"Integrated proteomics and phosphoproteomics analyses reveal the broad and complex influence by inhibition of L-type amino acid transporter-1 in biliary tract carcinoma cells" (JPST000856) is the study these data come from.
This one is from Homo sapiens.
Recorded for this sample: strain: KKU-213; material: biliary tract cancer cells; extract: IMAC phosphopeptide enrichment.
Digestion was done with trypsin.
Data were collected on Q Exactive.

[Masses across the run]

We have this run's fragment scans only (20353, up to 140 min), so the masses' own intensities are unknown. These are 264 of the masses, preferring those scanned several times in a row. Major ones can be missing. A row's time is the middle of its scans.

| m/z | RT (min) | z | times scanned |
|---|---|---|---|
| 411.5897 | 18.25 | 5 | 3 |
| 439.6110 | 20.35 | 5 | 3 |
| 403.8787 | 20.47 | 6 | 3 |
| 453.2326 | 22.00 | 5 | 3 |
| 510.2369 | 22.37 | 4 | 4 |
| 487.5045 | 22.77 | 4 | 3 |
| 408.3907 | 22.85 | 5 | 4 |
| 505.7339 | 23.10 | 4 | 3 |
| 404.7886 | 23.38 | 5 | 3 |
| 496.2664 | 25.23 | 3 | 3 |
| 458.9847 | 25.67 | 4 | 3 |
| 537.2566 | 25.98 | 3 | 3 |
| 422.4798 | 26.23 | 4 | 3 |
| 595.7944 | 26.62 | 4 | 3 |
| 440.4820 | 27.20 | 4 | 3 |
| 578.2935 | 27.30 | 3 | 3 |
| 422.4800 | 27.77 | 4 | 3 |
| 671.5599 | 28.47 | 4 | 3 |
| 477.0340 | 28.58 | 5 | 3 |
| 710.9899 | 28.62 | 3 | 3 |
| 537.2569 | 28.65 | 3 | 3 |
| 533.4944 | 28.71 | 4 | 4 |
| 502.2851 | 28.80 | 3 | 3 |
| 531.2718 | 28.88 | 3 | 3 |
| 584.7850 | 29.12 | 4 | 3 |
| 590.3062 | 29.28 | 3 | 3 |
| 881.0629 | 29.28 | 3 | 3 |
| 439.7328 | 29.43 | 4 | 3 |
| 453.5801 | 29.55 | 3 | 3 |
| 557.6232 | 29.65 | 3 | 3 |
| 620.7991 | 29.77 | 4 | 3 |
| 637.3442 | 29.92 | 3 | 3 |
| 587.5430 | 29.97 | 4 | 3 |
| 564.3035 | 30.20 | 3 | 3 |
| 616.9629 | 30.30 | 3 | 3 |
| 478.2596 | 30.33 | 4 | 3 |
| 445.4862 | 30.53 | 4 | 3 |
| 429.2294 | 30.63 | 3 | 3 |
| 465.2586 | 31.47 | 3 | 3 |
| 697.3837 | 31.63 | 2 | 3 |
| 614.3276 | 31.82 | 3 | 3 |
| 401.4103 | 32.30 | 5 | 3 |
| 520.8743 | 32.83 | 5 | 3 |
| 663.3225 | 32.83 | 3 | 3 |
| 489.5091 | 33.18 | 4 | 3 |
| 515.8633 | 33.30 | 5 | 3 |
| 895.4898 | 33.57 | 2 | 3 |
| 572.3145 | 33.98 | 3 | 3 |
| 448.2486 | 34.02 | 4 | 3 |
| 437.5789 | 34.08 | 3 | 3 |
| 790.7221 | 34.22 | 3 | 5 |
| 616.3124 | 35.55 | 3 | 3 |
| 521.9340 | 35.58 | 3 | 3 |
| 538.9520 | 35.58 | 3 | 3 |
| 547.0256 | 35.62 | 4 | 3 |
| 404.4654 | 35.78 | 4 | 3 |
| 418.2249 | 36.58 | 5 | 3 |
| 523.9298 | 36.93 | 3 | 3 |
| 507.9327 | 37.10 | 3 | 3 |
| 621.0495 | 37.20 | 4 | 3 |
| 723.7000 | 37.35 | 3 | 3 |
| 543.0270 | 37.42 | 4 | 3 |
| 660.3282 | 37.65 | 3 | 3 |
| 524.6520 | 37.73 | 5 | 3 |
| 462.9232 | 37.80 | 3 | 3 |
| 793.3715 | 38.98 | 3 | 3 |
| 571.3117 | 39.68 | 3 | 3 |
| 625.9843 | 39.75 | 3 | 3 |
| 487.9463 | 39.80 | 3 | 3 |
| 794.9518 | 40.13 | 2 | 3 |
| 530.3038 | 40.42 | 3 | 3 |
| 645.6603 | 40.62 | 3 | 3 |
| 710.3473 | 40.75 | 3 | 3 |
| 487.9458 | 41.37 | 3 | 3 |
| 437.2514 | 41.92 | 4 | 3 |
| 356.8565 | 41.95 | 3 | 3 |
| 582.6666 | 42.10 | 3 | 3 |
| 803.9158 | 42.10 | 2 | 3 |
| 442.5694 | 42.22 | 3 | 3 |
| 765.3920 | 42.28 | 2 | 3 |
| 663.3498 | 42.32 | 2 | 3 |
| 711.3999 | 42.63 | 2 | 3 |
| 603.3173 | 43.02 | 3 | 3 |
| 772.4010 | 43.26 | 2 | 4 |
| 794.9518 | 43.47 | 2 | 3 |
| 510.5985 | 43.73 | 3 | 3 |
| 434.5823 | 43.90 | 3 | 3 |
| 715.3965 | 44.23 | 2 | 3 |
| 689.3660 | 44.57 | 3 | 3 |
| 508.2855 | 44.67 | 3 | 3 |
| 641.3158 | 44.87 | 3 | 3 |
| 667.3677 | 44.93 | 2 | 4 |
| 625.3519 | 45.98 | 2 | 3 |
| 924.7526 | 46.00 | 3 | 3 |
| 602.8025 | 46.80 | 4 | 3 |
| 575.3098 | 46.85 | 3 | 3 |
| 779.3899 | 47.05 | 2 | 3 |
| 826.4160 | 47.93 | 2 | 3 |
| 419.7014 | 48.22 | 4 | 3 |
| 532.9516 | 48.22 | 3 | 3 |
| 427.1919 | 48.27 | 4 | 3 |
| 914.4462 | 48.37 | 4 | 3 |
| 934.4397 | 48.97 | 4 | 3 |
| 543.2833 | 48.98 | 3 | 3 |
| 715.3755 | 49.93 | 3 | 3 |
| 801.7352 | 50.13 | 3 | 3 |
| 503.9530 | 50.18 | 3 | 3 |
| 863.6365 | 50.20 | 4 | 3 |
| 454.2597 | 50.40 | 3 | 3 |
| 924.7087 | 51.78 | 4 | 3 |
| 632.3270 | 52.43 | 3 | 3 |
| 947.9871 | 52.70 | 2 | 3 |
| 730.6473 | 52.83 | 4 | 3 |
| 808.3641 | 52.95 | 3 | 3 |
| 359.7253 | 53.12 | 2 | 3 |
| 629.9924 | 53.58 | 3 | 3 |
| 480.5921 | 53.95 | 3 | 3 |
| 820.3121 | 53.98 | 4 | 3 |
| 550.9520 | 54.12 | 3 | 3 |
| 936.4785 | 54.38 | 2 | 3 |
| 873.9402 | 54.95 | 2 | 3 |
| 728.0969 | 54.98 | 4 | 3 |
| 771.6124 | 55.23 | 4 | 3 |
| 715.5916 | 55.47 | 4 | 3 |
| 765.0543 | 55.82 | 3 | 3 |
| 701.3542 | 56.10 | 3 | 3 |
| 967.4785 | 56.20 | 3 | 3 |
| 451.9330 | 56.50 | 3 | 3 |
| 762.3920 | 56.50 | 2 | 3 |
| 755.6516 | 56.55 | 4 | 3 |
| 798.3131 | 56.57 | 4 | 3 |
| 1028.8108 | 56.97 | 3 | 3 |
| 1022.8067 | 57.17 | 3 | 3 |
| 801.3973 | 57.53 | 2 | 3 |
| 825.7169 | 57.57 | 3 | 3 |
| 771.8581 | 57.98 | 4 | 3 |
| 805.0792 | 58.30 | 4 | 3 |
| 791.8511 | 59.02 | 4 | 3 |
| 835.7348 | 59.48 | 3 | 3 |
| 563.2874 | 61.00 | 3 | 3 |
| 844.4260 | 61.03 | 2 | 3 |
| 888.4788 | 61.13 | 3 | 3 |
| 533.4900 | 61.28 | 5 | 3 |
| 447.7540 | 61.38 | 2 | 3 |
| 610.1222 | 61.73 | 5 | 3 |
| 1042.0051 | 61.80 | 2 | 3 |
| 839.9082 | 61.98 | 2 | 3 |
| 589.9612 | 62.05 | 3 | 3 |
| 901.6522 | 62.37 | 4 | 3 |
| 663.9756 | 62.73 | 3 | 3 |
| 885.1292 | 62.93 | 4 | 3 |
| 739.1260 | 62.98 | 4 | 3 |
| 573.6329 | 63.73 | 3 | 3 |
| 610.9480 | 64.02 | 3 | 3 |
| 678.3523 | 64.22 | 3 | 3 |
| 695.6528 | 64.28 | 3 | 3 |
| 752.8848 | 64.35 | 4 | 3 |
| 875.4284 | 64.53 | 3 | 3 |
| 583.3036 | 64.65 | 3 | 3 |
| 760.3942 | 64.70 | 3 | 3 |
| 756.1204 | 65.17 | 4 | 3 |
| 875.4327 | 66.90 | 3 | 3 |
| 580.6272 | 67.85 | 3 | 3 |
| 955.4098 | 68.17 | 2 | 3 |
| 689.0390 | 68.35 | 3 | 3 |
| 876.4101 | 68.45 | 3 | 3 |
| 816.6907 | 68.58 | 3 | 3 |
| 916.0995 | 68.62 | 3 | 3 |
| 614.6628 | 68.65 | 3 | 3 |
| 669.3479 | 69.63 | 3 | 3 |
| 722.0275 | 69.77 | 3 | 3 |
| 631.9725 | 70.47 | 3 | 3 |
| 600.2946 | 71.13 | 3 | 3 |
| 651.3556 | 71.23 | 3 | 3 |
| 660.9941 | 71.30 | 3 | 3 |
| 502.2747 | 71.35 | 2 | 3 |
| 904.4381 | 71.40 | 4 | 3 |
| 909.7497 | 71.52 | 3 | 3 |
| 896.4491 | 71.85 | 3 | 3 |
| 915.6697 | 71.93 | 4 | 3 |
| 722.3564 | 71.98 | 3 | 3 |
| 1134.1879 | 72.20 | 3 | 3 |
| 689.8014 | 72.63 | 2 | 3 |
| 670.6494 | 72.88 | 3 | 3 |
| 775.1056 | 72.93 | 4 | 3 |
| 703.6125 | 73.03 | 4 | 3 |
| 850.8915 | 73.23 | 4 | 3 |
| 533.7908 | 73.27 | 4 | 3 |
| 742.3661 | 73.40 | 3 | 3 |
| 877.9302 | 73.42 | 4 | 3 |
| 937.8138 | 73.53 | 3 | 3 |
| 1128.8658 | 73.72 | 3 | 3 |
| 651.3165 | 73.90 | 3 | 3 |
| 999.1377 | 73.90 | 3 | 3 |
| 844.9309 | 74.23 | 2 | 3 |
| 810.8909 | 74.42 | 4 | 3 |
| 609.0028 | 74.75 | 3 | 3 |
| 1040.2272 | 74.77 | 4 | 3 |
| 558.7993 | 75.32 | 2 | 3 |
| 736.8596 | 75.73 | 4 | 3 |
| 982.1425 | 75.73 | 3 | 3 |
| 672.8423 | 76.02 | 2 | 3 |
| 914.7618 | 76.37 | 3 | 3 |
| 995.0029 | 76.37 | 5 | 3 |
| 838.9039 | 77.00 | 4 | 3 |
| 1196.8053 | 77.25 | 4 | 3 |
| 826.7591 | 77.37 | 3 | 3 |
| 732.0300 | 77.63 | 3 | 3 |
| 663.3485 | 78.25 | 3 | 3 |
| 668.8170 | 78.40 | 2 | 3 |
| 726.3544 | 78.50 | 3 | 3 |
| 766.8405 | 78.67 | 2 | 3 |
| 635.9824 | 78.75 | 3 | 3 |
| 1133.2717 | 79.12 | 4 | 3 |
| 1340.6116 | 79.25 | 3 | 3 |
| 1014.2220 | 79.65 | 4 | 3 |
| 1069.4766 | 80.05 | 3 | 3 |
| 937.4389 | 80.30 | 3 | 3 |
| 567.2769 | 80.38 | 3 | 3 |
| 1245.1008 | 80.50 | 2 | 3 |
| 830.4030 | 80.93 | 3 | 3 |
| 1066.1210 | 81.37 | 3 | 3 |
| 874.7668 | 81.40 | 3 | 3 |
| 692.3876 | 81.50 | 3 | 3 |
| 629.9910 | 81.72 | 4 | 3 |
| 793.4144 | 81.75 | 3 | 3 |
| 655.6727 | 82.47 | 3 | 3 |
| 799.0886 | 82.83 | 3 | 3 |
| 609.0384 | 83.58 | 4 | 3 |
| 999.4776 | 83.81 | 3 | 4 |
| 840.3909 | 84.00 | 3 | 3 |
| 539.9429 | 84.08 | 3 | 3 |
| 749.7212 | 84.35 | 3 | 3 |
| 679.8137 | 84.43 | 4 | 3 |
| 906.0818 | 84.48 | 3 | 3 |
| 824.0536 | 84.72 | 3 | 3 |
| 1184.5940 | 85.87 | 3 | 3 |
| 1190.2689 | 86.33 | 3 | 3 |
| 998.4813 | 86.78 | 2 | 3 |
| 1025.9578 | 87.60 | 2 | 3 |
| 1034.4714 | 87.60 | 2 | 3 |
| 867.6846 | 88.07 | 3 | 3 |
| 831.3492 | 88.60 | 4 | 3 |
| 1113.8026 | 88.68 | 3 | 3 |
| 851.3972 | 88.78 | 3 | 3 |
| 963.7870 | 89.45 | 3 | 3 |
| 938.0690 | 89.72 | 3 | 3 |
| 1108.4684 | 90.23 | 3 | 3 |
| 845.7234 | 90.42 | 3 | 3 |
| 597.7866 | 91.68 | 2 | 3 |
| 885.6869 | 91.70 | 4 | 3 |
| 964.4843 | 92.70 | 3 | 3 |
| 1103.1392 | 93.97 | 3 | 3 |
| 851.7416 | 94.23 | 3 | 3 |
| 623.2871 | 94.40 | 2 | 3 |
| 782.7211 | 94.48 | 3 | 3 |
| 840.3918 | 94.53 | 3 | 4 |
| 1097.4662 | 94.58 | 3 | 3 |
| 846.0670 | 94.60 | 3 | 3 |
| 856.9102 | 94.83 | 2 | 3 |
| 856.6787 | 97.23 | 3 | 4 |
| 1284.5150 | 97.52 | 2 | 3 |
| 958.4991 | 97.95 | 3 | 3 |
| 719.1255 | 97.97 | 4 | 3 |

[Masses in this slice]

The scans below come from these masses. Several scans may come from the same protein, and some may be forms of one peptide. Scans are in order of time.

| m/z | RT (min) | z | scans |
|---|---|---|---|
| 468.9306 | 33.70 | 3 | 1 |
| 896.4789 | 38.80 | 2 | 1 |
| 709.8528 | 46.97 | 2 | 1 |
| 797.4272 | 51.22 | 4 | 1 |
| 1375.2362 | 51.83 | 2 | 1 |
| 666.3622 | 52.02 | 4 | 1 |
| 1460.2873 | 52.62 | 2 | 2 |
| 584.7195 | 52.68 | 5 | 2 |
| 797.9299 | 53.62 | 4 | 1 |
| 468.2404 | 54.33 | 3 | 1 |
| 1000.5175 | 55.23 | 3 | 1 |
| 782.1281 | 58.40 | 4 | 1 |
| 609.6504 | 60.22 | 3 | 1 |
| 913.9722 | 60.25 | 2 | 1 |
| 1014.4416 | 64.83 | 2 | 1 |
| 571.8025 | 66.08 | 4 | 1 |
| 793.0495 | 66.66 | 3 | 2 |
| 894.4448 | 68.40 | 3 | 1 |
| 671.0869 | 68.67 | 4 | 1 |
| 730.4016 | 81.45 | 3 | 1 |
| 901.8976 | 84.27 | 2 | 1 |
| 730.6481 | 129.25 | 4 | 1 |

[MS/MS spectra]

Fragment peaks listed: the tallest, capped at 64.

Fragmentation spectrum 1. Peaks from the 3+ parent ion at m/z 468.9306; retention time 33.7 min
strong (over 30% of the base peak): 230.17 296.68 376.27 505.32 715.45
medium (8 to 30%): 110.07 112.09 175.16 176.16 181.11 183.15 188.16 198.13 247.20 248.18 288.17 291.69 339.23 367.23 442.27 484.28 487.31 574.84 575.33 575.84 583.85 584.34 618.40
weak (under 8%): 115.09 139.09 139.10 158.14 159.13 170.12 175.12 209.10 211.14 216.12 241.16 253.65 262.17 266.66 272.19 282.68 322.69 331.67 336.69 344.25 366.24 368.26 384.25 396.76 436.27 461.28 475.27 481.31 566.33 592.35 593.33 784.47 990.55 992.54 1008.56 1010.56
Matches:
1. (tmt)-HRS(ph)PLEK(tmt) [0.99]
Protein: Solute carrier family 35 member E1 (SLC35E1, Q96K37) (or a close relative)
What each peak is: 376.27 is y1 | 505.32 is y2 | 618.40 is y3 | 715.45 is y4 | 367.23 is b1 | 262.17 is b2 2+ | 487.31 is y2-H2O | 784.47 is y5-H3PO4 | 253.65 is b2-NH3 2+ | 592.35 is b3-H3PO4 | 296.68 is b3-H3PO4 2+ | 339.23 is a1 | 436.27 is parent-H3PO4 3+ | 110.07 is H immonium | 112.09 is R-NH3 immonium | 230.17 is cleaved tag

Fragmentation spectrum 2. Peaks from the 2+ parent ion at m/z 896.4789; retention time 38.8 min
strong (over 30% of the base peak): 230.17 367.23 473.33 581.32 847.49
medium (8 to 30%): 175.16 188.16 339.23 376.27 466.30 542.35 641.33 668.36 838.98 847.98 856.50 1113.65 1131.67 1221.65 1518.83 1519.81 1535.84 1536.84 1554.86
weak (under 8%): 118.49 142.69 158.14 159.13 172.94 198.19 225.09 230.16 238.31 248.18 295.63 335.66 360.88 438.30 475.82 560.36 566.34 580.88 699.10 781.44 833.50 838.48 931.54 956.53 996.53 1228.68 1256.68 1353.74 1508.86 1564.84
Matches:
1. (tmt)-HVDSLSQRS(ph)PK(tmt) [0.90]
2. (tmt)-HVDSLS(ph)QRSPK(tmt) [0.10]
Protein: Septin-9 (SEPTIN9, Q9UHD8)
What each peak is (first sequence): 376.27 is y1 | 473.33 is y2 | 367.23 is b1 | 466.30 is b2 | 581.32 is b3 | 668.36 is b4 | 781.44 is b5 | 996.53 is b7 | 542.35 is y3-H3PO4 | 1113.65 is y8-H3PO4 | 1228.68 is y9-H3PO4 | 1221.65 is b9-H3PO4 | 339.23 is a1 | 438.30 is a2 | 847.49 is parent-H3PO4 2+ | 230.17 is cleaved tag

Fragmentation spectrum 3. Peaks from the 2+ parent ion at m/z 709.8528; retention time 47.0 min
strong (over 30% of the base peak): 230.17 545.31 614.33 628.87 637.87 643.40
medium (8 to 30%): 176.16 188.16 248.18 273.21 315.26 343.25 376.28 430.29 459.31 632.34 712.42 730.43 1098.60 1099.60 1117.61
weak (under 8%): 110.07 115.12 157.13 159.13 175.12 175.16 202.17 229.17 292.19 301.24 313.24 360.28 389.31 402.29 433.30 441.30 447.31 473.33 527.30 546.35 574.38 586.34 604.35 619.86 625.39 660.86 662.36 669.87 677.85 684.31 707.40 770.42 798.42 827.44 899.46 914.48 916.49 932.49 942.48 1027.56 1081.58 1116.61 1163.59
Matches:
1. (tmt)-LSDS(ph)PSM(ox)K(tmt) [0.85]
2. (tmt)-LSDSPS(ph)M(ox)K(tmt) [0.10]
Protein: Polymerase delta-interacting protein 3 (POLDIP3, Q9BY77)
What each peak is (first sequence): 376.28 is y1 | 707.40 is y4 | 343.25 is b1 | 430.29 is b2 | 545.31 is b3 | 459.31 is y2-CH4SO | 643.40 is y4-CH4SO | 527.30 is b3-H2O | 614.33 is b4-H3PO4 | 798.42 is b6-H3PO4 | 315.26 is a1 | 402.29 is a2 | 660.86 is parent-H3PO4 2+ | 677.85 is parent-CH4SO 2+ | 230.17 is cleaved tag

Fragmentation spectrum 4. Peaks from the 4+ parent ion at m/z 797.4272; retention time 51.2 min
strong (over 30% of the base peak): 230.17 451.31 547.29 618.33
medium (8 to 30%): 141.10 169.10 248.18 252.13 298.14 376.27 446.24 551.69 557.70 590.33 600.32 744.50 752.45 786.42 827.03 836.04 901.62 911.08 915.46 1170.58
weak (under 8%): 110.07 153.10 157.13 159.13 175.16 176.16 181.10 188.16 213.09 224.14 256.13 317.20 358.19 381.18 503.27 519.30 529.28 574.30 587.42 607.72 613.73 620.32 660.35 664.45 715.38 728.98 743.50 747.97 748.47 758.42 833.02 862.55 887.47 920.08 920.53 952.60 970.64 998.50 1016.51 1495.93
Matches:
1. (tmt)-SETAPAETAT(ph)PAPVEK(tmt)S(ph)PAK(tmt)K(tmt) [0.98]
Protein: Histone H1.5 (H1-5, P16401)
What each peak is: 376.27 is y1 | 901.62 is y4 | 451.31 is y4 2+ | 317.20 is b1 | 446.24 is b2 | 547.29 is b3 | 618.33 is b4 | 715.38 is b5 | 786.42 is b6 | 915.46 is b7 | 1016.51 is b8 | 970.64 is y5-H3PO4 | 664.45 is y6-H3PO4 2+ | 728.98 is y7-H3PO4 2+ | 827.03 is y9-H3PO4 2+ | 862.55 is y10-H3PO4 2+ | 911.08 is y11-H3PO4 2+ | 529.28 is b3-H2O | 600.32 is b4-H2O | 998.50 is b8-H2O | 1170.58 is b10-H3PO4 | 519.30 is a3 | 590.33 is a4 | 758.42 is a6 | 887.47 is a7 | 141.10 is int. AP-CO | 169.10 is int. AP | 298.14 is int. PAE | 230.17 is cleaved tag

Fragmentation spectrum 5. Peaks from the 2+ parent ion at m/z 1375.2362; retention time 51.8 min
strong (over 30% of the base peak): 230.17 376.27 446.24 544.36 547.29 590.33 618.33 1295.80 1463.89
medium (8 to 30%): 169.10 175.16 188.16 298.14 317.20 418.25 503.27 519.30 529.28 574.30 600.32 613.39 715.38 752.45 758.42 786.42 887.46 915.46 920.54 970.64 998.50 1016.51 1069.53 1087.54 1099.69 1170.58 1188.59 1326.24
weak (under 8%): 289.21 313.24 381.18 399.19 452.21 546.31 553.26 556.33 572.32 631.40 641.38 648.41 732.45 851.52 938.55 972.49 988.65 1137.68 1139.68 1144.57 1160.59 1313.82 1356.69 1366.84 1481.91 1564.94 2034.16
Compared with scan 4, the neutral mass is about 437.22 Da lighter. The peaks in common include that scan's b2, b3, b4, b5, b6, b7, b8 and y1.
Matches:
1. (tmt)-SETAPAETATPAPVEK(tmt)S(ph)PAK(tmt) [0.99]
Protein: Histone H1.5 (H1-5, P16401)
What each peak is: 376.27 is y1 | 544.36 is y3 | 317.20 is b1 | 446.24 is b2 | 547.29 is b3 | 618.33 is b4 | 715.38 is b5 | 786.42 is b6 | 915.46 is b7 | 1016.51 is b8 | 1087.54 is b9 | 1188.59 is b10 | 1356.69 is b12 | 613.39 is y4-H3PO4 | 970.64 is y5-H3PO4 | 1099.69 is y6-H3PO4 | 1295.80 is y8-H3PO4 | 1366.84 is y9-H3PO4 | 1463.89 is y10-H3PO4 | 732.45 is y10-H3PO4 2+ | 1564.94 is y11-H3PO4 | 2034.16 is y16-H3PO4 | 529.28 is b3-H2O | 600.32 is b4-H2O | 998.50 is b8-H2O | 1069.53 is b9-H2O | 1170.58 is b10-H2O | 289.21 is a1 | 418.25 is a2 | 519.30 is a3 | 590.33 is a4 | 758.42 is a6 | 887.46 is a7 | 1160.59 is a10 | 1326.24 is parent-H3PO4 2+ | 169.10 is int. AP | 298.14 is int. PAE | 399.19 is int. ETAP | 851.52 is int. PAPVEK(tmt) | 230.17 is cleaved tag

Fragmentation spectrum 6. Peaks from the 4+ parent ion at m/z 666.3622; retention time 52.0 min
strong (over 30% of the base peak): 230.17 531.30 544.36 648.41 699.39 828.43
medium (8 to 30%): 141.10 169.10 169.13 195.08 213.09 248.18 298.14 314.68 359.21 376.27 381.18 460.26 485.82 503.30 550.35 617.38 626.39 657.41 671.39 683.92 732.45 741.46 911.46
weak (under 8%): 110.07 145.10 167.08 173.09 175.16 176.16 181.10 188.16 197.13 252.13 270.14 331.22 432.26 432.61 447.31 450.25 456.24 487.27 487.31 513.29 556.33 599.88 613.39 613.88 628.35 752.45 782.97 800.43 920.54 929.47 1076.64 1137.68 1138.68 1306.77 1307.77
Compared with scan 5, this peptide measures about 87.04 Da lighter. The peaks in common include scan 5's y1 and y3. Moved by the same mass: scan 5's b2 to 359.21 (b1 here), b3 to 460.26 (b2 here), b4 to 531.30 (b3 here), b5 to 628.35 (b4 here), b6 to 699.39 (b5 here).
Matches:
1. (tmt)-ETAPAETATPAPVEK(tmt)S(ph)PAK(tmt) [0.99]
Protein: Histone H1.5 (H1-5, P16401)
What each peak is: 376.27 is y1 | 447.31 is y2 | 544.36 is y3 | 359.21 is b1 | 460.26 is b2 | 531.30 is b3 | 628.35 is b4 | 699.39 is b5 | 828.43 is b6 | 929.47 is b7 | 613.39 is y4-H3PO4 | 485.82 is y5-H3PO4 2+ | 550.35 is y6-H3PO4 2+ | 599.88 is y7-H3PO4 2+ | 648.41 is y8-H3PO4 2+ | 683.92 is y9-H3PO4 2+ | 732.45 is y10-H3PO4 2+ | 782.97 is y11-H3PO4 2+ | 513.29 is b3-H2O | 911.46 is b7-H2O | 331.22 is a1 | 432.26 is a2 | 503.30 is a3 | 671.39 is a5 | 800.43 is a6 | 141.10 is int. AP-CO | 145.10 is int. TA-CO | 169.10 is int. AP | 169.13 is int. PV-CO | 173.09 is int. TA | 197.13 is int. PV | 252.13 is int. TAP-H2O | 270.14 is int. TAP | 298.14 is int. PAE | 487.31 is int. EK(tmt) | 230.17 is cleaved tag

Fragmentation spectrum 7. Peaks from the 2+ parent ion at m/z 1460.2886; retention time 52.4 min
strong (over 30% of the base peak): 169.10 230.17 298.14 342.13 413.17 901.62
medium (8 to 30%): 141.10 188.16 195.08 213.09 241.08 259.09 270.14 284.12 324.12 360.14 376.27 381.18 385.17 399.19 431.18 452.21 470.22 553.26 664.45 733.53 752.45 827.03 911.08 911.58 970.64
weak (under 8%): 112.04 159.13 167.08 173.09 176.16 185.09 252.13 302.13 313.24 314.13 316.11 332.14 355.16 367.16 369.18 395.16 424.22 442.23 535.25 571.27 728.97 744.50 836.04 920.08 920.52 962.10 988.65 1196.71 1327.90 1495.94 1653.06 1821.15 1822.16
Matches:
1. (ac)-SETAPAETATPAPVEK(tmt)S(ph)PAK(tmt)K(tmt) [0.99]
Protein: Histone H1.5 (H1-5, P16401)
What each peak is: 376.27 is y1 | 733.53 is y2 | 901.62 is y4 | 259.09 is b2 | 360.14 is b3 | 431.18 is b4 | 970.64 is y5-H3PO4 | 1327.90 is y6-H3PO4 | 1653.06 is y9-H3PO4 | 1821.15 is y11-H3PO4 | 911.08 is y11-H3PO4 2+ | 241.08 is b2-H2O | 342.13 is b3-H2O | 413.17 is b4-H2O | 332.14 is a3 | 252.13 is int. TAP-H2O | 270.14 is int. TAP | 284.12 is int. ETA-H2O | 298.14 is int. PAE | 302.13 is int. ETA | 369.18 is int. APAE | 399.19 is int. ETAP | 470.22 is int. PAETA | 571.27 is int. PAETAT | 230.17 is cleaved tag | 911.58 is y11-H3PO4 2+ isotope | 1822.16 is y11-H3PO4 isotope

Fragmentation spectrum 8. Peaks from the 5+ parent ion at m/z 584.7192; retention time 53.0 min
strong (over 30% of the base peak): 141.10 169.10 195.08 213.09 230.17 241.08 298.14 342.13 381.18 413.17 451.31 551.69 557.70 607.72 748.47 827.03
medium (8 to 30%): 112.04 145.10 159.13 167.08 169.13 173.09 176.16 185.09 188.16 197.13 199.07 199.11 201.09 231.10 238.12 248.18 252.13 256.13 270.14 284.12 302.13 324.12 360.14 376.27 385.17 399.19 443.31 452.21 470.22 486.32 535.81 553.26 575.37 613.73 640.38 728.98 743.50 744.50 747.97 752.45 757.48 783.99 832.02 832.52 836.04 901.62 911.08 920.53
The same neutral mass as scan 7, at another charge. Recurring here: that scan's b3, y1 and y4.
Matches:
1. (ac)-SETAPAETATPAPVEK(tmt)S(ph)PAK(tmt)K(tmt) [0.90]
Protein: Histone H1.5 (H1-5, P16401)
What each peak is: 376.27 is y1 | 901.62 is y4 | 451.31 is y4 2+ | 640.38 is y11 3+ | 360.14 is b3 | 728.98 is y7-H3PO4 2+ | 827.03 is y9-H3PO4 2+ | 911.08 is y11-H3PO4 2+ | 241.08 is b2-H2O | 342.13 is b3-H2O | 413.17 is b4-H2O | 231.10 is a2 | 252.13 is int. TAP-H2O | 270.14 is int. TAP | 284.12 is int. ETA-H2O | 298.14 is int. PAE | 302.13 is int. ETA | 399.19 is int. ETAP | 470.22 is int. PAETA | 230.17 is cleaved tag

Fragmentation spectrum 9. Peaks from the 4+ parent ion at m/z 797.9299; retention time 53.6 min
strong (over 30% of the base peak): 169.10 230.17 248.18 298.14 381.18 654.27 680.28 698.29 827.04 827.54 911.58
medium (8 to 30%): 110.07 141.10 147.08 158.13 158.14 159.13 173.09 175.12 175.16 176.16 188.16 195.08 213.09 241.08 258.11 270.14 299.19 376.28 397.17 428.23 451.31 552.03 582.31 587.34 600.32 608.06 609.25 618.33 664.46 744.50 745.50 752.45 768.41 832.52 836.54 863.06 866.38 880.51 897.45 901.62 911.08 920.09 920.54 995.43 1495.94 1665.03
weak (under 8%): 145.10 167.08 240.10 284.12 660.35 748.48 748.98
Matches:
1. (tmt)-S(ph)ETAPAETATPAPVEK(tmt)S(ph)PAK(tmt)K(tmt) selected as M+2 [0.98]
Protein: Histone H1.5 (H1-5, P16401)
What each peak is: 376.28 is y1 | 901.62 is y4 | 451.31 is y4 2+ | 397.17 is b1 | 698.29 is b4 | 866.38 is b6 | 995.43 is b7 | 664.46 is y6-H3PO4 2+ | 827.04 is y9-H3PO4 2+ | 911.08 is y11-H3PO4 2+ | 428.23 is b2-H3PO4 | 609.25 is b3-H2O | 600.32 is b4-H3PO4 | 680.28 is b4-H2O | 768.41 is b6-H3PO4 | 897.45 is b7-H3PO4 | 270.14 is int. TAP | 298.14 is int. PAE | 230.17 is cleaved tag | 827.54 is y9-H3PO4 2+ isotope | 911.58 is y11-H3PO4 2+ isotope

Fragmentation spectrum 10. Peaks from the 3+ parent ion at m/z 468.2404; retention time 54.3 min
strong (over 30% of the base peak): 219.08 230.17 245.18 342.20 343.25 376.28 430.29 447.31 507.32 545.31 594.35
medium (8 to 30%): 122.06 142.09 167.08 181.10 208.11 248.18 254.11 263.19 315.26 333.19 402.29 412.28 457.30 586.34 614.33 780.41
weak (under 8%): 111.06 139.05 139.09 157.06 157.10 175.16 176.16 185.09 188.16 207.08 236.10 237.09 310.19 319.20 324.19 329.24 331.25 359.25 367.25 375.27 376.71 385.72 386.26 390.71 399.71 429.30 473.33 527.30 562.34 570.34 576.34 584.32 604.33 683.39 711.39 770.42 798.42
Compared with scan 3, this peptide measures about 15.99 Da lighter. Shared peaks include that scan's b1, b2, b3 and y1.
Matches:
1. (tmt)-LSDS(ph)PSMK(tmt) [0.99]
Protein: Polymerase delta-interacting protein 3 (POLDIP3, Q9BY77)
What each peak is: 376.28 is y1 | 507.32 is y2 | 594.35 is y3 | 343.25 is b1 | 430.29 is b2 | 545.31 is b3 | 359.25 is y1-NH3 | 576.34 is y3-H2O | 412.28 is b2-H2O | 527.30 is b3-H2O | 614.33 is b4-H3PO4 | 711.39 is b5-H3PO4 | 798.42 is b6-H3PO4 | 315.26 is a1 | 402.29 is a2 | 157.10 is int. PS-CO | 167.08 is int. PS-H2O | 185.09 is int. PS | 230.17 is cleaved tag

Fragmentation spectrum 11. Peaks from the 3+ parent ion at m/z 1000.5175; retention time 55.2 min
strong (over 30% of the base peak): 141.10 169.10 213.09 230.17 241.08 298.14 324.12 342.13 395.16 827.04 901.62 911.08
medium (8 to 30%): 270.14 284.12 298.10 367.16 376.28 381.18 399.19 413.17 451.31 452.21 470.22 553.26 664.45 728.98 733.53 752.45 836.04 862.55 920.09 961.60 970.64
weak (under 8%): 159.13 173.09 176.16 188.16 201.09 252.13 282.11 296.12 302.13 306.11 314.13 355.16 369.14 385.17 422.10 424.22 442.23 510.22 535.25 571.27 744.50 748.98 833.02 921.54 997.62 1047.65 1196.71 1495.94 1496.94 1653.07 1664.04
Against scan 7, this peptide measures about 79.97 Da heavier. Recurring here: that scan's y1, y2 and y4.
Matches:
1. (ac)-S(ph)ETAPAETATPAPVEK(tmt)S(ph)PAK(tmt)K(tmt) [0.90]
2. (ac)-SET(ph)APAETATPAPVEK(tmt)S(ph)PAK(tmt)K(tmt) [0.10]
Protein: Histone H1.5 (H1-5, P16401)
What each peak is (first sequence): 376.28 is y1 | 733.53 is y2 | 901.62 is y4 | 451.31 is y4 2+ | 970.64 is y5-H3PO4 | 664.45 is y6-H3PO4 2+ | 728.98 is y7-H3PO4 2+ | 1653.07 is y9-H3PO4 | 827.04 is y9-H3PO4 2+ | 862.55 is y10-H3PO4 2+ | 911.08 is y11-H3PO4 2+ | 961.60 is y12-H3PO4 2+ | 1047.65 is y14-H3PO4 2+ | 241.08 is b2-H3PO4 | 342.13 is b3-H3PO4 | 422.10 is b3-H2O | 413.17 is b4-H3PO4 | 510.22 is b5-H3PO4 | 252.13 is int. TAP-H2O | 270.14 is int. TAP | 284.12 is int. ETA-H2O | 298.14 is int. PAE | 302.13 is int. ETA | 399.19 is int. ETAP | 470.22 is int. PAETA | 571.27 is int. PAETAT | 230.17 is cleaved tag

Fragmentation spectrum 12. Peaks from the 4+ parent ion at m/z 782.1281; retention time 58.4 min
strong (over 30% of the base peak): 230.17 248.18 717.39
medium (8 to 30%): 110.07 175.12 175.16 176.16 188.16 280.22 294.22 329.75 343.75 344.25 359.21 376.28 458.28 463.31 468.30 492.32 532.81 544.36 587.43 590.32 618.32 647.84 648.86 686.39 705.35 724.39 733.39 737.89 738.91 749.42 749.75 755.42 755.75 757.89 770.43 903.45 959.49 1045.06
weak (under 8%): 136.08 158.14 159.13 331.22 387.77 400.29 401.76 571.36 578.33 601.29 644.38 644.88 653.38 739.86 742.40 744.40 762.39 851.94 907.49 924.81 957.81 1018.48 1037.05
Matches:
1. (tmt)-K(tmt)VLS(ph)DS(ph)EDEEK(tmt)DADVPGTSTR [0.90]
Protein: PH-interacting protein (PHIP, Q8WWQ0)
What each peak is: 175.12 is y1 | 618.32 is y6 | 717.39 is y7 | 903.45 is y9 | 1018.48 is y10 | 587.43 is b1 | 294.22 is b1 2+ | 343.75 is b2 2+ | 400.29 is b3 2+ | 601.29 is y6-NH3 | 492.32 is b5-H3PO4 2+ | 230.17 is cleaved tag

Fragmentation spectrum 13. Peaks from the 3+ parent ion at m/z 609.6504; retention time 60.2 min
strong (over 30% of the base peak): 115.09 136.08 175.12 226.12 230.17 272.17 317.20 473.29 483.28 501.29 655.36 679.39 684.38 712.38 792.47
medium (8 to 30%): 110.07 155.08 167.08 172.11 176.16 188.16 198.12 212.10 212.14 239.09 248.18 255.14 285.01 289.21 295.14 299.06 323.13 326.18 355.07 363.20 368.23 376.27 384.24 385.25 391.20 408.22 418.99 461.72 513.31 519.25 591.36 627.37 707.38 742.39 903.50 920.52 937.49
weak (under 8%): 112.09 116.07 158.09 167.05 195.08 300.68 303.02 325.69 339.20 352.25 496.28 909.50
Matches:
1. (tmt)-SPSPGGPQLS(ph)PQLPR [0.99]
Protein: Nck-associated protein 5-like (NCKAP5L, Q9HCH0)
What each peak is: 175.12 is y1 | 272.17 is y2 | 385.25 is y3 | 513.31 is y4 | 317.20 is b1 | 501.29 is b3 | 655.36 is b5 | 712.38 is b6 | 937.49 is b8 | 158.09 is y1-NH3 | 255.14 is y2-NH3 | 368.23 is y3-NH3 | 496.28 is y4-NH3 | 679.39 is y6-H3PO4 | 792.47 is y7-H3PO4 | 920.52 is y8-H3PO4 | 483.28 is b3-H2O | 289.21 is a1 | 473.29 is a3 | 627.37 is a5 | 684.38 is a6 | 909.50 is a8 | 155.08 is int. PG | 198.12 is int. PQ-CO | 212.10 is int. PGG | 226.12 is int. PQ | 339.20 is int. PQL | 112.09 is R-NH3 immonium | 230.17 is cleaved tag

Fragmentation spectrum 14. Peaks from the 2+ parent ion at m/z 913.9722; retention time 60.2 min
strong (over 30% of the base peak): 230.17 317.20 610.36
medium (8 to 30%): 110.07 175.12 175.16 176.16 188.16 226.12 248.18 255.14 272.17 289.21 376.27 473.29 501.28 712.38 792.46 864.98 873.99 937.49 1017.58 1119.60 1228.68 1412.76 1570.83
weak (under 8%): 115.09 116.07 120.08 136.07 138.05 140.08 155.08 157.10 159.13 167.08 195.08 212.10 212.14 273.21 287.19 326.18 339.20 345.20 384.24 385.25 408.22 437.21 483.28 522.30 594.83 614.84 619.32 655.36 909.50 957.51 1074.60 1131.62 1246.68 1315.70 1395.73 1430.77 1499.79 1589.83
The same neutral mass as scan 13, in a different charge state and at about the same time. The peaks in common include scan 13's b1, b3, b5, b6, b8, y1, y2 and y3.
Matches:
1. (tmt)-SPSPGGPQLS(ph)PQLPR [0.99]
Protein: Nck-associated protein 5-like (NCKAP5L, Q9HCH0)
What each peak is: 175.12 is y1 | 272.17 is y2 | 385.25 is y3 | 610.36 is y5 | 317.20 is b1 | 501.28 is b3 | 655.36 is b5 | 712.38 is b6 | 937.49 is b8 | 255.14 is y2-NH3 | 792.46 is y7-H3PO4 | 437.21 is y7-NH3 2+ | 1017.58 is y9-H3PO4 | 1074.60 is y10-H3PO4 | 1131.62 is y11-H3PO4 | 1228.68 is y12-H3PO4 | 614.84 is y12-H3PO4 2+ | 1315.70 is y13-H3PO4 | 1412.76 is y14-H3PO4 | 483.28 is b3-H2O | 1119.60 is b10-H3PO4 | 289.21 is a1 | 473.29 is a3 | 909.50 is a8 | 864.98 is parent-H3PO4 2+ | 155.08 is int. PG | 212.10 is int. PGG | 226.12 is int. PQ | 339.20 is int. PQL | 230.17 is cleaved tag

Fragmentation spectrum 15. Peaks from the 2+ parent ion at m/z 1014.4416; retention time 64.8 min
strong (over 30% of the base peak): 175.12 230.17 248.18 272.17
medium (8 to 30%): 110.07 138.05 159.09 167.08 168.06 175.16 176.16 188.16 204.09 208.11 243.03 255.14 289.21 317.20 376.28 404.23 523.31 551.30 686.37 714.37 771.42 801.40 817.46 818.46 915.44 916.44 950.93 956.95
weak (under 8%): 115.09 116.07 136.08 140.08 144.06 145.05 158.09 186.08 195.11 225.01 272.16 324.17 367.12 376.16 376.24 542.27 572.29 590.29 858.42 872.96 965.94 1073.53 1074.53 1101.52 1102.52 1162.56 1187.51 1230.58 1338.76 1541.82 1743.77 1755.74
Matches:
1. (tmt)-SSFYSGGWQEGSSS(ph)PR [0.85]
2. (tmt)-SSFYSGGWQEGS(ph)SSPR [0.05]
3. (tmt)-SSFYSGGWQEGSS(ph)SPR [0.05]
Protein: Zinc finger and BTB domain-containing protein 8A (ZBTB8A, Q96BR9)
What each peak is (first sequence): 175.12 is y1 | 272.17 is y2 | 317.20 is b1 | 404.23 is b2 | 551.30 is b3 | 714.37 is b4 | 801.40 is b5 | 858.42 is b6 | 915.44 is b7 | 1101.52 is b8 | 158.09 is y1-NH3 | 255.14 is y2-NH3 | 289.21 is a1 | 376.24 is a2 | 523.31 is a3 | 686.37 is a4 | 136.08 is Y immonium | 159.09 is W immonium | 230.17 is cleaved tag | 1102.52 is b8 isotope

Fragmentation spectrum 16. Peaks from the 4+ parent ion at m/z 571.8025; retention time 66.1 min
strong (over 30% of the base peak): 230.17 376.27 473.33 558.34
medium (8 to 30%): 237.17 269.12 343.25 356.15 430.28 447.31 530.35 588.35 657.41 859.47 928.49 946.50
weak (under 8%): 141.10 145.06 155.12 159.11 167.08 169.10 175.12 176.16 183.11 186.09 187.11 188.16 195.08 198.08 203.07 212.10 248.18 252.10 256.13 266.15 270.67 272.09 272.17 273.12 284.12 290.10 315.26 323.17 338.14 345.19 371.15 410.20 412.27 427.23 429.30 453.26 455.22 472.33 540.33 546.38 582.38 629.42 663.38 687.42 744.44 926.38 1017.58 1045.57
Matches:
1. (tmt)-LSQVSDSVS(ph)GQTVVDPK(tmt) [0.50]
2. (tmt)-LSQVSDSVSGQT(ph)VVDPK(tmt) [0.50]
Protein: Pre-mRNA-processing factor 6 (PRPF6, O94906)
What each peak is (first sequence): 376.27 is y1 | 473.33 is y2 | 237.17 is y2 2+ | 588.35 is y3 | 687.42 is y4 | 343.25 is b1 | 430.28 is b2 | 558.34 is b3 | 657.41 is b4 | 744.44 is b5 | 859.47 is b6 | 946.50 is b7 | 1045.57 is b8 | 412.27 is b2-H2O | 540.33 is b3-H2O | 928.49 is b7-H2O | 315.26 is a1 | 530.35 is a3 | 629.42 is a4 | 159.11 is int. VS-CO | 169.10 is int. VS-H2O | 186.09 is int. GQ | 187.11 is int. VS | 203.07 is int. SD | 272.09 is int. SDS-H2O | 290.10 is int. SDS | 230.17 is cleaved tag

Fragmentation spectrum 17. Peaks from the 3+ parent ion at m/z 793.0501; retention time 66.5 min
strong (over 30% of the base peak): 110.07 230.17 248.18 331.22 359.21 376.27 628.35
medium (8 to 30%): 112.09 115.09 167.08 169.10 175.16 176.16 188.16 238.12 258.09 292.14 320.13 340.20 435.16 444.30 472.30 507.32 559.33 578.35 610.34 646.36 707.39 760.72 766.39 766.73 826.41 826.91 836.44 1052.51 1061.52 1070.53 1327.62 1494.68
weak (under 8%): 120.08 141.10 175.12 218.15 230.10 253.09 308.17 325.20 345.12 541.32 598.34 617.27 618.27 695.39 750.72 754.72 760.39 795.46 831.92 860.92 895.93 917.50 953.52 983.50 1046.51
Matches:
1. (tmt)-EISS(ph)PARPC(cam)SFEEAMK(tmt) [0.95]
Protein: Nuclear factor of activated T-cells 5 (NFAT5, O94916)
What each peak is: 376.27 is y1 | 507.32 is y2 | 578.35 is y3 | 707.39 is y4 | 836.44 is y5 | 983.50 is y6 | 1070.53 is y7 | 1327.62 is y9 | 826.41 is y12 2+ | 359.21 is b1 | 472.30 is b2 | 559.33 is b3 | 860.92 is y13-H3PO4 2+ | 541.32 is b3-H2O | 628.35 is b4-H3PO4 | 331.22 is a1 | 444.30 is a2 | 760.39 is parent-H3PO4 3+ | 325.20 is int. PAR | 345.12 is int. PC(cam)S | 112.09 is R-NH3 immonium | 120.08 is F immonium | 230.17 is cleaved tag | 826.91 is y12 2+ isotope

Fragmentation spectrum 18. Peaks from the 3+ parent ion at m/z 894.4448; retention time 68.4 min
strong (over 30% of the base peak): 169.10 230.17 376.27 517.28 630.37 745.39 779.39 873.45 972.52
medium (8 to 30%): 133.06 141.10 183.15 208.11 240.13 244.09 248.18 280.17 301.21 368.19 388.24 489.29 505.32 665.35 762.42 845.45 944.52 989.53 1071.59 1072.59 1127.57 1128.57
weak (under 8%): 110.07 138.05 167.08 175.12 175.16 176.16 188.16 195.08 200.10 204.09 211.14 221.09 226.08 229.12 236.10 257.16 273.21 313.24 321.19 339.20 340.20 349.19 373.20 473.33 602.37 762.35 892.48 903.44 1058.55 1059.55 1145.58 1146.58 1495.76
Matches:
1. (tmt)-ASEIDQVVPAAQSS(ph)PINC(cam)EK(tmt) [0.90]
2. (tmt)-ASEIDQVVPAAQS(ph)SPINC(cam)EK(tmt) [0.05]
Protein: Ubiquitin carboxyl-terminal hydrolase 1 (USP1, O94782)
What each peak is (first sequence): 376.27 is y1 | 505.32 is y2 | 665.35 is y3 | 779.39 is y4 | 892.48 is y5 | 989.53 is y6 | 301.21 is b1 | 388.24 is b2 | 517.28 is b3 | 630.37 is b4 | 745.39 is b5 | 873.45 is b6 | 972.52 is b7 | 1071.59 is b8 | 1058.55 is y7-H3PO4 | 1145.58 is y8-H3PO4 | 273.21 is a1 | 489.29 is a3 | 602.37 is a4 | 845.45 is a6 | 944.52 is a7 | 141.10 is int. PA-CO | 169.10 is int. PA | 183.15 is int. PI-CO | 200.10 is int. AQ | 211.14 is int. PI | 229.12 is int. ID | 240.13 is int. PAA | 244.09 is int. DQ | 339.20 is int. VPAA | 368.19 is int. PAAQ | 230.17 is cleaved tag | 1072.59 is b8 isotope | 1146.58 is y8-H3PO4 isotope

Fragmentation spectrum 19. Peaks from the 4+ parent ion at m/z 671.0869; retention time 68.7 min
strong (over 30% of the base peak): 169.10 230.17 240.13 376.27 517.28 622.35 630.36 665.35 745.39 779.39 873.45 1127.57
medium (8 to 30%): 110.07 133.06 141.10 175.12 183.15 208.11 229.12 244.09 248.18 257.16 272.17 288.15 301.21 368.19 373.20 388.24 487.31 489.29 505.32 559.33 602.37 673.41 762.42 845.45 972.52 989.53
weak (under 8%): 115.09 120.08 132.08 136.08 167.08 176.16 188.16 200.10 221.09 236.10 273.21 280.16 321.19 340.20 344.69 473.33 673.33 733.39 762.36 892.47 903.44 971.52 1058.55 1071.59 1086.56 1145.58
The same neutral mass as scan 18, at another charge and at about the same time. Recurring here: scan 18's b7, b8, y1, y2, y3, y4, y5 and y6.
Matches:
1. (tmt)-ASEIDQVVPAAQSS(ph)PINC(cam)EK(tmt) [0.85]
2. (tmt)-ASEIDQVVPAAQS(ph)SPINC(cam)EK(tmt) [0.10]
Protein: Ubiquitin carboxyl-terminal hydrolase 1 (USP1, O94782)
What each peak is (first sequence): 376.27 is y1 | 505.32 is y2 | 665.35 is y3 | 779.39 is y4 | 892.47 is y5 | 989.53 is y6 | 301.21 is b1 | 388.24 is b2 | 517.28 is b3 | 630.36 is b4 | 745.39 is b5 | 873.45 is b6 | 972.52 is b7 | 1071.59 is b8 | 487.31 is y2-H2O | 762.36 is y4-NH3 | 971.52 is y6-H2O | 1058.55 is y7-H3PO4 | 1145.58 is y8-H3PO4 | 273.21 is a1 | 489.29 is a3 | 602.37 is a4 | 845.45 is a6 | 141.10 is int. PA-CO | 169.10 is int. PA | 200.10 is int. AQ | 229.12 is int. ID | 240.13 is int. PAA | 244.09 is int. DQ | 368.19 is int. PAAQ | 230.17 is cleaved tag

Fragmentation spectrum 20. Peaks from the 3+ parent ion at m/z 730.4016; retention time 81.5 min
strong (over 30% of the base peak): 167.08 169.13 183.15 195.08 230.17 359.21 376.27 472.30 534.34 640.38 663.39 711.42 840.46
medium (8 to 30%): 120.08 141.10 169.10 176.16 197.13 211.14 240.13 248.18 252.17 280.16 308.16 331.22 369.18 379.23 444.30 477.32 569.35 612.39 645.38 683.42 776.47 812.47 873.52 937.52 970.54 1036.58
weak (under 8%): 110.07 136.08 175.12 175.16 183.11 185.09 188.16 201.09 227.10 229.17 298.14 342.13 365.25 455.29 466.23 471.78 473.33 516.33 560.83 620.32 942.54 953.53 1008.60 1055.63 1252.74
Matches:
1. (tmt)-ELPAAEPVLS(ph)PLEGTK(tmt) [0.99]
Protein: Polymerase delta-interacting protein 3 (POLDIP3, Q9BY77)
What each peak is: 376.27 is y1 | 477.32 is y2 | 534.34 is y3 | 663.39 is y4 | 776.47 is y5 | 873.52 is y6 | 359.21 is b1 | 472.30 is b2 | 569.35 is b3 | 640.38 is b4 | 711.42 is b5 | 840.46 is b6 | 937.52 is b7 | 1036.58 is b8 | 516.33 is y3-H2O | 645.38 is y4-H2O | 942.54 is y7-H3PO4 | 471.78 is y7-H3PO4 2+ | 1055.63 is y8-H3PO4 | 331.22 is a1 | 444.30 is a2 | 612.39 is a4 | 683.42 is a5 | 812.47 is a6 | 1008.60 is a8 | 141.10 is int. PA-CO | 169.10 is int. PA | 169.13 is int. PV-CO | 183.15 is int. LP-CO | 197.13 is int. PV | 201.09 is int. AE | 211.14 is int. LP | 227.10 is int. EP | 240.13 is int. PAA | 298.14 is int. AEP | 369.18 is int. PAAE | 466.23 is int. PAAEP | 230.17 is cleaved tag

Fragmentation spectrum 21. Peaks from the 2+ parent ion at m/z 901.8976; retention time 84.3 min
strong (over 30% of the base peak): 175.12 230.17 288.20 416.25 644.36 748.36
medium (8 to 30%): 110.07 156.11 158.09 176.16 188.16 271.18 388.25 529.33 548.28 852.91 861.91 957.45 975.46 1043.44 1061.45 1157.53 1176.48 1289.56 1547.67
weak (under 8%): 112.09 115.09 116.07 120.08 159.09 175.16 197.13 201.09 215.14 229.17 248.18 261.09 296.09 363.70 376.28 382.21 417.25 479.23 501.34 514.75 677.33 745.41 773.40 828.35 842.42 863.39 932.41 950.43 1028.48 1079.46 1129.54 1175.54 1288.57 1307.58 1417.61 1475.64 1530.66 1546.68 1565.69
Matches:
1. (tmt)-WLDES(ph)DAEMELR [0.99]
Protein: Very-long-chain (3R)-3-hydroxyacyl-CoA dehydratase 3 (HACD3, Q9P035)
What each peak is: 175.12 is y1 | 288.20 is y2 | 417.25 is y3 | 548.28 is y4 | 677.33 is y5 | 748.36 is y6 | 863.39 is y7 | 416.25 is b1 | 529.33 is b2 | 644.36 is b3 | 773.40 is b4 | 158.09 is y1-NH3 | 271.18 is y2-NH3 | 932.41 is y8-H3PO4 | 1061.45 is y9-H3PO4 | 1176.48 is y10-H3PO4 | 1289.56 is y11-H3PO4 | 842.42 is b5-H3PO4 | 957.45 is b6-H3PO4 | 1028.48 is b7-H3PO4 | 1157.53 is b8-H3PO4 | 1288.57 is b9-H3PO4 | 1417.61 is b10-H3PO4 | 388.25 is a1 | 501.34 is a2 | 745.41 is a4 | 852.91 is parent-H3PO4 2+ | 201.09 is int. AE | 261.09 is int. EM | 112.09 is R-NH3 immonium | 159.09 is W immonium | 230.17 is cleaved tag

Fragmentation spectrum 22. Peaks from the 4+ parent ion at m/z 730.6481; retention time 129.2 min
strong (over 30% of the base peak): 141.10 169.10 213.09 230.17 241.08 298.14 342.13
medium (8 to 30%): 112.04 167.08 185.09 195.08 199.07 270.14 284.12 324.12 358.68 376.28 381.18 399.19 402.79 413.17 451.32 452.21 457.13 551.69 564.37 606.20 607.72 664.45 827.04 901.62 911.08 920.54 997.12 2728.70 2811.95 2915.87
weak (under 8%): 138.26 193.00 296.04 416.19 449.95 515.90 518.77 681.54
Same neutral mass as scan 8, in a different charge state, but 76 min later. Recurring here: scan 8's y1, y4 and y4 2+.
Matches:
1. (ac)-SETAPAETATPAPVEK(tmt)S(ph)PAK(tmt)K(tmt) [0.90]
Protein: Histone H1.5 (H1-5, P16401)
What each peak is: 376.28 is y1 | 402.79 is y3 2+ | 901.62 is y4 | 451.32 is y4 2+ | 664.45 is y6-H3PO4 2+ | 827.04 is y9-H3PO4 2+ | 911.08 is y11-H3PO4 2+ | 997.12 is y13-H3PO4 2+ | 241.08 is b2-H2O | 342.13 is b3-H2O | 413.17 is b4-H2O | 270.14 is int. TAP | 298.14 is int. PAE | 399.19 is int. ETAP | 230.17 is cleaved tag

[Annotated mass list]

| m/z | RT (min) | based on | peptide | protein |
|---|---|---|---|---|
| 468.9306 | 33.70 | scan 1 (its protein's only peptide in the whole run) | (tmt)-HRS(ph)PLEK(tmt) | SLC35E1 (or a close relative) (rests on one peptide) |
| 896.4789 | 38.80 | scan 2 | (tmt)-HVDSLSQRS(ph)PK(tmt) (site uncertain) | SEPTIN9 |
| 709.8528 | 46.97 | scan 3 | (tmt)-LSDS(ph)PSM(ox)K(tmt) (site uncertain) | POLDIP3 |
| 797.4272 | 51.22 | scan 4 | (tmt)-SETAPAETAT(ph)PAPVEK(tmt)S(ph)PAK(tmt)K(tmt) | H1-5 |
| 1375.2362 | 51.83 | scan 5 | (tmt)-SETAPAETATPAPVEK(tmt)S(ph)PAK(tmt) | H1-5 |
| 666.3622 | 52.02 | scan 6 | (tmt)-ETAPAETATPAPVEK(tmt)S(ph)PAK(tmt) | H1-5 |
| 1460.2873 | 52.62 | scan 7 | (ac)-SETAPAETATPAPVEK(tmt)S(ph)PAK(tmt)K(tmt) | H1-5 |
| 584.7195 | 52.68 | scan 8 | (ac)-SETAPAETATPAPVEK(tmt)S(ph)PAK(tmt)K(tmt) | H1-5 |
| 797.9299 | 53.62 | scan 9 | (tmt)-S(ph)ETAPAETATPAPVEK(tmt)S(ph)PAK(tmt)K(tmt) selected as M+2 | H1-5 |
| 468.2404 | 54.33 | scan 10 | (tmt)-LSDS(ph)PSMK(tmt) | POLDIP3 |
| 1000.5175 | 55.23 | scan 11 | (ac)-S(ph)ETAPAETATPAPVEK(tmt)S(ph)PAK(tmt)K(tmt) (site uncertain) | H1-5 |
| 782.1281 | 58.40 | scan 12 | (tmt)-K(tmt)VLS(ph)DS(ph)EDEEK(tmt)DADVPGTSTR | PHIP |
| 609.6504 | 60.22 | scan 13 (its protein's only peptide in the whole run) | (tmt)-SPSPGGPQLS(ph)PQLPR | NCKAP5L (rests on one peptide) |
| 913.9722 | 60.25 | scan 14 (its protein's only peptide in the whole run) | (tmt)-SPSPGGPQLS(ph)PQLPR | NCKAP5L (rests on one peptide) |
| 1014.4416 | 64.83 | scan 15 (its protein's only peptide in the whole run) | (tmt)-SSFYSGGWQEGSSS(ph)PR (site uncertain) | ZBTB8A (rests on one peptide) |
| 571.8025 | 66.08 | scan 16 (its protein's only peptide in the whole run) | (tmt)-LSQVSDSVS(ph)GQTVVDPK(tmt) (site uncertain) | PRPF6 (rests on one peptide) |
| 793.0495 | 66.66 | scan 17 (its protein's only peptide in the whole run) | (tmt)-EISS(ph)PARPC(cam)SFEEAMK(tmt) | NFAT5 (rests on one peptide) |
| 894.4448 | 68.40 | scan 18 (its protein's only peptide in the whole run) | (tmt)-ASEIDQVVPAAQSS(ph)PINC(cam)EK(tmt) (site uncertain) | USP1 (rests on one peptide) |
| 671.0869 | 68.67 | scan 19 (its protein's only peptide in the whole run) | (tmt)-ASEIDQVVPAAQSS(ph)PINC(cam)EK(tmt) (site uncertain) | USP1 (rests on one peptide) |
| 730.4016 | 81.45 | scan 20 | (tmt)-ELPAAEPVLS(ph)PLEGTK(tmt) | POLDIP3 |
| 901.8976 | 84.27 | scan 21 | (tmt)-WLDES(ph)DAEMELR | HACD3 |
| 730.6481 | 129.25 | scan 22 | (ac)-SETAPAETATPAPVEK(tmt)S(ph)PAK(tmt)K(tmt) | H1-5 |

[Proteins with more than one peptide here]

- Scans 3, 10 and 20: 2 peptides of Polymerase delta-interacting protein 3 (POLDIP3, Q9BY77). These scans cover residues 266-281 and 365-372 of its 421 residues.
- Scans 4, 5, 6, 7, 8, 9, 11 and 22: 3 peptides of Histone H1.5 (H1-5, P16401). These scans cover residues 2-22 of its 226 residues.